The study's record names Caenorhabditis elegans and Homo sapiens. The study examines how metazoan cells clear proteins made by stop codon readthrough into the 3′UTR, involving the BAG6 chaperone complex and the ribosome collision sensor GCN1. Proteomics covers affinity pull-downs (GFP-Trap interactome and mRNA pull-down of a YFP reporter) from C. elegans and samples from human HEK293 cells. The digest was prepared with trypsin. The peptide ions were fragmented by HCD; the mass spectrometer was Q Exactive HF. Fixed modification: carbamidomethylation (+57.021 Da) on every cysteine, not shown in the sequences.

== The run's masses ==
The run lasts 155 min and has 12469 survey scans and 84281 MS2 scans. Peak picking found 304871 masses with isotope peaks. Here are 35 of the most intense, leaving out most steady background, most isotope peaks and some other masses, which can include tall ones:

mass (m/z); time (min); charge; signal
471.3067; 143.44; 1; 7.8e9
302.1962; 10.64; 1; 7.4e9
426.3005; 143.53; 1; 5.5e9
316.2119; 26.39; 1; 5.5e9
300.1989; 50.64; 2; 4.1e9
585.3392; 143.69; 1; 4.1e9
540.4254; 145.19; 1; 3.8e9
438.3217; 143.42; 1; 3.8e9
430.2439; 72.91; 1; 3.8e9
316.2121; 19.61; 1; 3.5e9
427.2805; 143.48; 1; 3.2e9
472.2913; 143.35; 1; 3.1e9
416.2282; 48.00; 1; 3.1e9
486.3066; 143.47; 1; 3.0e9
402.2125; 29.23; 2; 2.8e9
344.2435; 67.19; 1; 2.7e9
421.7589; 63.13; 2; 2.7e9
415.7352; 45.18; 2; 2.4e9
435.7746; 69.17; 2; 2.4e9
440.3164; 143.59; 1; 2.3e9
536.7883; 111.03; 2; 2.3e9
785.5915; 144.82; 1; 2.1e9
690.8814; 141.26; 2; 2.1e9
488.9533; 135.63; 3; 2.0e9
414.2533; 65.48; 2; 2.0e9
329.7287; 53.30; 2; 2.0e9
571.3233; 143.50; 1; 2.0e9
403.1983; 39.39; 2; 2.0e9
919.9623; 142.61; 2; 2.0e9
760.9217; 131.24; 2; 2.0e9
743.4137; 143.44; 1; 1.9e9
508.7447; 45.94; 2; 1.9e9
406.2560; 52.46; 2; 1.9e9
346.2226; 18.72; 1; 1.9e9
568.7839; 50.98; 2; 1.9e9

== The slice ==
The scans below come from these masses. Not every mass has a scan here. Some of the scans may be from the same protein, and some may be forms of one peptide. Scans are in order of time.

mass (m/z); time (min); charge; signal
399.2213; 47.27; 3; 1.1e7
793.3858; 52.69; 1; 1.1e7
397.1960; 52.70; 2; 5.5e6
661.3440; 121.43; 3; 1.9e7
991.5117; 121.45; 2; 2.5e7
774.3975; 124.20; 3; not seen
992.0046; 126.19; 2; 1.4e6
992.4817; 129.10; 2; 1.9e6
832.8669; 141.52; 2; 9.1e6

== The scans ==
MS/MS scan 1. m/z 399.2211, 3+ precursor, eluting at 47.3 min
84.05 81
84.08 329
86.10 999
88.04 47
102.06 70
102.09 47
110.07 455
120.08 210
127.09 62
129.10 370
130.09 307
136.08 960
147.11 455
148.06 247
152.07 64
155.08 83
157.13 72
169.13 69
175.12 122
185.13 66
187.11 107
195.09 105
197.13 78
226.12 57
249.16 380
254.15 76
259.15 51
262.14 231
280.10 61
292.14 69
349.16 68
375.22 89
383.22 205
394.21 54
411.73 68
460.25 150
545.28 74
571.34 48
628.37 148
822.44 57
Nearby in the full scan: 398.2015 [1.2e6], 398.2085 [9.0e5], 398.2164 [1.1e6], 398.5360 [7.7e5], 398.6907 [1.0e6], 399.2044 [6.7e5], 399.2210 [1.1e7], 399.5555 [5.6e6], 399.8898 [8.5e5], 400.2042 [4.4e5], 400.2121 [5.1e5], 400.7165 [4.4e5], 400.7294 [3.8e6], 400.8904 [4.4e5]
Match: IYPGHGPVIDK
Estimated confidence: near certain
Lower-ranked matches: none in contention
Protein: Beta-lactamase-like protein 2 homolog (Y53F4B.39, Q95Q18)
Peak annotations:
84.05 81 unknown
84.08 329 imm K-NH3
86.10 999 imm L/I
88.04 47 imm D
102.06 70 unknown
102.09 47 unknown
110.07 455 imm H
120.08 210 unknown
127.09 62 int(PG-CO)
129.10 370 y1-H2O
130.09 307 y1-NH3
136.08 960 imm Y
147.11 455 y1
148.06 247 unknown
152.07 64 unknown
155.08 83 int(PG)
157.13 72 unknown
169.13 69 int(PV-CO)
175.12 122 unknown
185.13 66 unknown
187.11 107 unknown
195.09 105 int(GH)
197.13 78 int(PV)
226.12 57 unknown
249.16 380 a2
254.15 76 int(GPV)
259.15 51 unknown
262.14 231 y2
280.10 61 unknown
292.14 69 int(PGH)
349.16 68 int(PGHG)
375.22 89 y3
383.22 205 y7++
394.21 54 unknown
411.73 68 y8++
460.25 150 y9++
545.28 74 int(PGHGPV)
571.34 48 y5
628.37 148 y6
822.44 57 y8

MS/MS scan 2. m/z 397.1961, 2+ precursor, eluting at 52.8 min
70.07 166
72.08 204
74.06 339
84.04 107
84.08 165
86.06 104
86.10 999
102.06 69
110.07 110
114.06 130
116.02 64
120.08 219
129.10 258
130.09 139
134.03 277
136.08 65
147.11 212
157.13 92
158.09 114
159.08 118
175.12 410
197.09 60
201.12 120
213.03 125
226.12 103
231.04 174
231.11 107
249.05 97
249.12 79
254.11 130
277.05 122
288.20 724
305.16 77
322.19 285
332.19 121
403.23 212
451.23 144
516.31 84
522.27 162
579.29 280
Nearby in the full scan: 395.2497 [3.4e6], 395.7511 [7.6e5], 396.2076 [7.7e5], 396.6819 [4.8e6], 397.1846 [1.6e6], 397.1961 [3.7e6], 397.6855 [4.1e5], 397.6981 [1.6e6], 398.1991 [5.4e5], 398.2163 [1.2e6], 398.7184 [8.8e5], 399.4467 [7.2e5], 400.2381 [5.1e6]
Match: (ac)-ATGAEFR
Estimated confidence: near certain
Lower-ranked matches: none in contention
Protein: NADH dehydrogenase [ubiquinone] 1 alpha subcomplex subunit 13 (ndua-13, O44955)
Peak annotations:
70.07 166 unknown
72.08 204 unknown
74.06 339 imm T
84.04 107 imm E-H2O
84.08 165 unknown
86.06 104 a1
86.10 999 unknown
102.06 69 imm E
110.07 110 unknown
114.06 130 b1
116.02 64 unknown
120.08 219 imm F
129.10 258 unknown
130.09 139 unknown
134.03 277 unknown
136.08 65 unknown
147.11 212 unknown
157.13 92 unknown
158.09 114 y1-NH3
159.08 118 unknown
175.12 410 y1
197.09 60 b2-H2O
201.12 120 unknown
213.03 125 unknown
226.12 103 unknown
231.04 174 unknown
231.11 107 unknown
249.05 97 unknown
249.12 79 unknown
254.11 130 b3-H2O
277.05 122 unknown
288.20 724 unknown
305.16 77 y2-NH3
322.19 285 y2
332.19 121 unknown
403.23 212 unknown
451.23 144 y3
516.31 84 unknown
522.27 162 y4
579.29 280 y5

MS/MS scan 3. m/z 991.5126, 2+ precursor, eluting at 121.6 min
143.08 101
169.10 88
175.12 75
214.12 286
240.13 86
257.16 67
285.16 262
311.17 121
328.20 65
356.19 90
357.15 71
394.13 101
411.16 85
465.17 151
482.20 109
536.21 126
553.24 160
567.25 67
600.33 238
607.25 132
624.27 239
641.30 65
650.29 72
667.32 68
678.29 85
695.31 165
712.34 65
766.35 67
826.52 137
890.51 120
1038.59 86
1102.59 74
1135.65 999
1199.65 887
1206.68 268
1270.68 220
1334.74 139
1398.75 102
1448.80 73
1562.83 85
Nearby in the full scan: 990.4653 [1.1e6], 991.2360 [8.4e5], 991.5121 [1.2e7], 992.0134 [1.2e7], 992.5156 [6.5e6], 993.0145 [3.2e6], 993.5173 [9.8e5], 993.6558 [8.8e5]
Match: AAAAANNGAAPPDLSLM(ox)ALAR
Estimated confidence: near certain
Lower-ranked matches: none in contention
Protein: Cytochrome c domain-containing protein (cyc-1, Q18853)
Peak annotations:
143.08 101 b2
169.10 88 int(AP)
175.12 75 y1
214.12 286 b3
240.13 86 int(AAP)
257.16 67 a4
285.16 262 b4
311.17 121 unknown
328.20 65 a5
356.19 90 b5
357.15 71 int(ANNG)
394.13 101 unknown
411.16 85 unknown
465.17 151 unknown
482.20 109 unknown
536.21 126 unknown
553.24 160 unknown
567.25 67 b7-NH3
600.33 238 y11++
607.25 132 unknown
624.27 239 b8-NH3
641.30 65 b8
650.29 72 unknown
667.32 68 unknown
678.29 85 unknown
695.31 165 b9-NH3
712.34 65 b9
766.35 67 b10-NH3
826.52 137 y8-CH4SO
890.51 120 y8
1038.59 86 y10-CH4SO
1102.59 74 y10
1135.65 999 y11-CH4SO
1199.65 887 y11
1206.68 268 y12-CH4SO
1270.68 220 y12
1334.74 139 y14-CH4SO
1398.75 102 y14
1448.80 73 unknown
1562.83 85 y16-CH4SO

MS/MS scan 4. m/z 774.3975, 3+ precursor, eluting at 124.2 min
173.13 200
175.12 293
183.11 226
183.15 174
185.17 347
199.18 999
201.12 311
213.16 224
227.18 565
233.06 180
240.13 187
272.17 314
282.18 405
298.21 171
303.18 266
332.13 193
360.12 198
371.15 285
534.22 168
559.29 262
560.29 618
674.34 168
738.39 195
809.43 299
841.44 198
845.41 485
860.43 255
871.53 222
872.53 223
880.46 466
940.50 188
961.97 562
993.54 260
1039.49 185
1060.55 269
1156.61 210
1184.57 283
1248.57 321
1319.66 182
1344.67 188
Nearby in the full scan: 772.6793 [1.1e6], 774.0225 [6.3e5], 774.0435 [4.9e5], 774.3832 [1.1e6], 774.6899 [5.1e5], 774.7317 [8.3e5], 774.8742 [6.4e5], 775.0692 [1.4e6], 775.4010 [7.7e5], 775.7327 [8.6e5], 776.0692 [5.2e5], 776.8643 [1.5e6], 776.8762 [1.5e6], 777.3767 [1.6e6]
Match: LIATPGHTADHFSLWLQEER
Estimated confidence: very likely
Lower-ranked matches: none in contention
Protein: Beta-lactamase-like protein 2 homolog (Y53F4B.39, Q95Q18)
Peak annotations:
173.13 200 unknown
175.12 293 y1
183.11 226 unknown
183.15 174 unknown
185.17 347 unknown
199.18 999 a2
201.12 311 unknown
213.16 224 unknown
227.18 565 b2
233.06 180 unknown
240.13 187 unknown
272.17 314 unknown
282.18 405 unknown
298.21 171 b3
303.18 266 unknown
332.13 193 unknown
360.12 198 unknown
371.15 285 unknown
534.22 168 unknown
559.29 262 unknown
560.29 618 unknown
674.34 168 y5
738.39 195 unknown
809.43 299 unknown
841.44 198 unknown
845.41 485 unknown
860.43 255 y6
871.53 222 unknown
872.53 223 unknown
880.46 466 unknown
940.50 188 unknown
961.97 562 y16++
993.54 260 unknown
1039.49 185 y18-NH3++
1060.55 269 y8
1156.61 210 unknown
1184.57 283 unknown
1248.57 321 unknown
1319.66 182 unknown
1344.67 188 y10

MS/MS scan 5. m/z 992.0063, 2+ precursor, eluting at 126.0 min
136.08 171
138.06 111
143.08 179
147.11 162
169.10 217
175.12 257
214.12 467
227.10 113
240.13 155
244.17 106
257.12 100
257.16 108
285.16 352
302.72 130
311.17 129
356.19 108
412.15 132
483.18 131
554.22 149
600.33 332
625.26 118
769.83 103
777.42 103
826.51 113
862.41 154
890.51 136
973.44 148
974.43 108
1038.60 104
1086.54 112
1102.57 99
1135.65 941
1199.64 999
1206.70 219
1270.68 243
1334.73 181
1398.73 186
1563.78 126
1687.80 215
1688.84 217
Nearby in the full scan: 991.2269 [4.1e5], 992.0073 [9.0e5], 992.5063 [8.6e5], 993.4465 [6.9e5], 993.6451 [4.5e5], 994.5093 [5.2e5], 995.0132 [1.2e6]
Relative to scan 3, this peptide measures about 0.99 Da heavier. The peaks in common include that scan's b5, y1, y8, y10, y11, y11++, y12 and y14.
Match: AAAAANN(deam)GAAPPDLSLM(ox)ALAR
Estimated confidence: likely
Lower-ranked matches: AAAAAN(deam)NGAAPPDLSLM(ox)ALAR (long shot)
Protein: Cytochrome c domain-containing protein (cyc-1, Q18853)
Peak annotations, assuming the first:
136.08 171 unknown
138.06 111 unknown
143.08 179 b2
147.11 162 unknown
169.10 217 int(AP)
175.12 257 y1
214.12 467 b3
227.10 113 unknown
240.13 155 int(AAP)
244.17 106 unknown
257.12 100 int(AAN)
257.16 108 a4
285.16 352 b4
302.72 130 unknown
311.17 129 unknown
356.19 108 b5
412.15 132 unknown
483.18 131 unknown
554.22 149 unknown
600.33 332 y11++
625.26 118 b8-NH3
769.83 103 unknown
777.42 103 y7
826.51 113 y8-CH4SO
862.41 154 unknown
890.51 136 y8
973.44 148 unknown
974.43 108 unknown
1038.60 104 y10-CH4SO
1086.54 112 unknown
1102.57 99 y10
1135.65 941 y11-CH4SO
1199.64 999 y11
1206.70 219 unknown
1270.68 243 y12
1334.73 181 unknown
1398.73 186 y14
1563.78 126 unknown
1687.80 215 unknown
1688.84 217 unknown

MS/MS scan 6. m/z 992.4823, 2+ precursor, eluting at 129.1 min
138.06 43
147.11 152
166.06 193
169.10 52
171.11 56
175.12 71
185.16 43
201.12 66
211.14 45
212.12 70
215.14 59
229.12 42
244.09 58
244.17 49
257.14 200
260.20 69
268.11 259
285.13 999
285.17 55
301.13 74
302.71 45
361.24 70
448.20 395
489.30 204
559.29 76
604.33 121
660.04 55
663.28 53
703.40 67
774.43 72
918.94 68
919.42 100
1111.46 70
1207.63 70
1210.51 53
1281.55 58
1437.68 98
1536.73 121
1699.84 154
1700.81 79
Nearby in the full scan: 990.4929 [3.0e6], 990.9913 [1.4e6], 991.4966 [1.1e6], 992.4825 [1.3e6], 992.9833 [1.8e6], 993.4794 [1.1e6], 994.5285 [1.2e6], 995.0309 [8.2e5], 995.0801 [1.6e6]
Match: FHYVDDGFEVAVDGATLK at M+1
Estimated confidence: near certain
Lower-ranked matches: none in contention
Protein: Beta-lactamase-like protein 2 homolog (Y53F4B.39, Q95Q18)
Peak annotations:
138.06 43 unknown
147.11 152 y1
166.06 193 unknown
169.10 52 unknown
171.11 56 int(VA)
175.12 71 unknown
185.16 43 unknown
201.12 66 int(EV-CO)
211.14 45 unknown
212.12 70 unknown
215.14 59 int(TL)
229.12 42 int(EV)
244.09 58 int(DGA)
244.17 49 unknown
257.14 200 a2
260.20 69 y2
268.11 259 unknown
285.13 999 b2
285.17 55 unknown
301.13 74 int(HY)
302.71 45 unknown
361.24 70 y3
448.20 395 b3
489.30 204 y5
559.29 76 unknown
604.33 121 y6
660.04 55 unknown
663.28 53 unknown
703.40 67 y7
774.43 72 y8
918.94 68 unknown
919.42 100 unknown
1111.46 70 unknown
1207.63 70 unknown
1210.51 53 unknown
1281.55 58 unknown
1437.68 98 unknown
1536.73 121 unknown
1699.84 154 unknown
1700.81 79 unknown

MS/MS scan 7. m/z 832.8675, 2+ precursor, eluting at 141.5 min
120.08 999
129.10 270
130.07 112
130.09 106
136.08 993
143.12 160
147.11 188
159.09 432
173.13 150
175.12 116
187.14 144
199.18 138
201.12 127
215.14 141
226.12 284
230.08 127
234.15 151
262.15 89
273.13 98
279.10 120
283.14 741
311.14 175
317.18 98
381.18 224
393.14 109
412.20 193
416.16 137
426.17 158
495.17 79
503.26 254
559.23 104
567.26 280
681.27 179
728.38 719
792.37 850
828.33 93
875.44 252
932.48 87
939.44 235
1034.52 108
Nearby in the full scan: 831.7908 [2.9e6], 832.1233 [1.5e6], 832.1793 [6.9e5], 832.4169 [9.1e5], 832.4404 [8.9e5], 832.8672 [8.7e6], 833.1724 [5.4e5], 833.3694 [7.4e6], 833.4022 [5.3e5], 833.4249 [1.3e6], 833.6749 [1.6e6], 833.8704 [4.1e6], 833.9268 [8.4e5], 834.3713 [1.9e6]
Match: FYDNWFPQWM(ox)SK
Estimated confidence: near certain
Lower-ranked matches: none in contention
Protein: NADH dehydrogenase [ubiquinone] 1 alpha subcomplex subunit 13 (ndua-13, O44955)
Peak annotations:
120.08 999 imm F
129.10 270 y1-H2O
130.07 112 unknown
130.09 106 y1-NH3
136.08 993 imm Y
143.12 160 unknown
147.11 188 y1
159.09 432 imm W
173.13 150 unknown
175.12 116 unknown
187.14 144 unknown
199.18 138 unknown
201.12 127 unknown
215.14 141 unknown
226.12 284 int(PQ)
230.08 127 int(DN)
234.15 151 y2
262.15 89 unknown
273.13 98 unknown
279.10 120 int(YD)
283.14 741 a2
311.14 175 b2
317.18 98 y3-CH4SO
381.18 224 y3
393.14 109 unknown
412.20 193 int(PQW)
416.16 137 int(DNW)
426.17 158 b3
495.17 79 unknown
503.26 254 y4-CH4SO
559.23 104 int(PQWM(ox))
567.26 280 y4
681.27 179 unknown
728.38 719 y6-CH4SO
792.37 850 y6
828.33 93 unknown
875.44 252 y7-CH4SO
932.48 87 unknown
939.44 235 y7
1034.52 108 unknown

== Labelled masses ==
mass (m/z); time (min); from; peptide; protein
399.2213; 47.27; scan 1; IYPGHGPVIDK; Y53F4B.39
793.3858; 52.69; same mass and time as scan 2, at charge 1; (ac)-ATGAEFR; ndua-13
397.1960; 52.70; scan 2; (ac)-ATGAEFR; ndua-13
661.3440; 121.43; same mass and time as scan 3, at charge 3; AAAAANNGAAPPDLSLM(ox)ALAR; cyc-1
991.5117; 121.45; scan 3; AAAAANNGAAPPDLSLM(ox)ALAR; cyc-1
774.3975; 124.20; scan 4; LIATPGHTADHFSLWLQEER; Y53F4B.39
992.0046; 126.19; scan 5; AAAAANN(deam)GAAPPDLSLM(ox)ALAR (site uncertain); cyc-1
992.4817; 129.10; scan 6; FHYVDDGFEVAVDGATLK at M+1; Y53F4B.39
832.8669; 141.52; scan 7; FYDNWFPQWM(ox)SK; ndua-13

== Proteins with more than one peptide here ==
- Scans 1, 4 and 6: 3 peptides of Beta-lactamase-like protein 2 homolog (Y53F4B.39, Q95Q18). These scans cover residues 117-154 and 191-201 of its 295 residues.
- Scans 2 and 7: 2 peptides of NADH dehydrogenase [ubiquinone] 1 alpha subcomplex subunit 13 (ndua-13, O44955). These scans cover residues 2-8 and 157-168 of its 171 residues.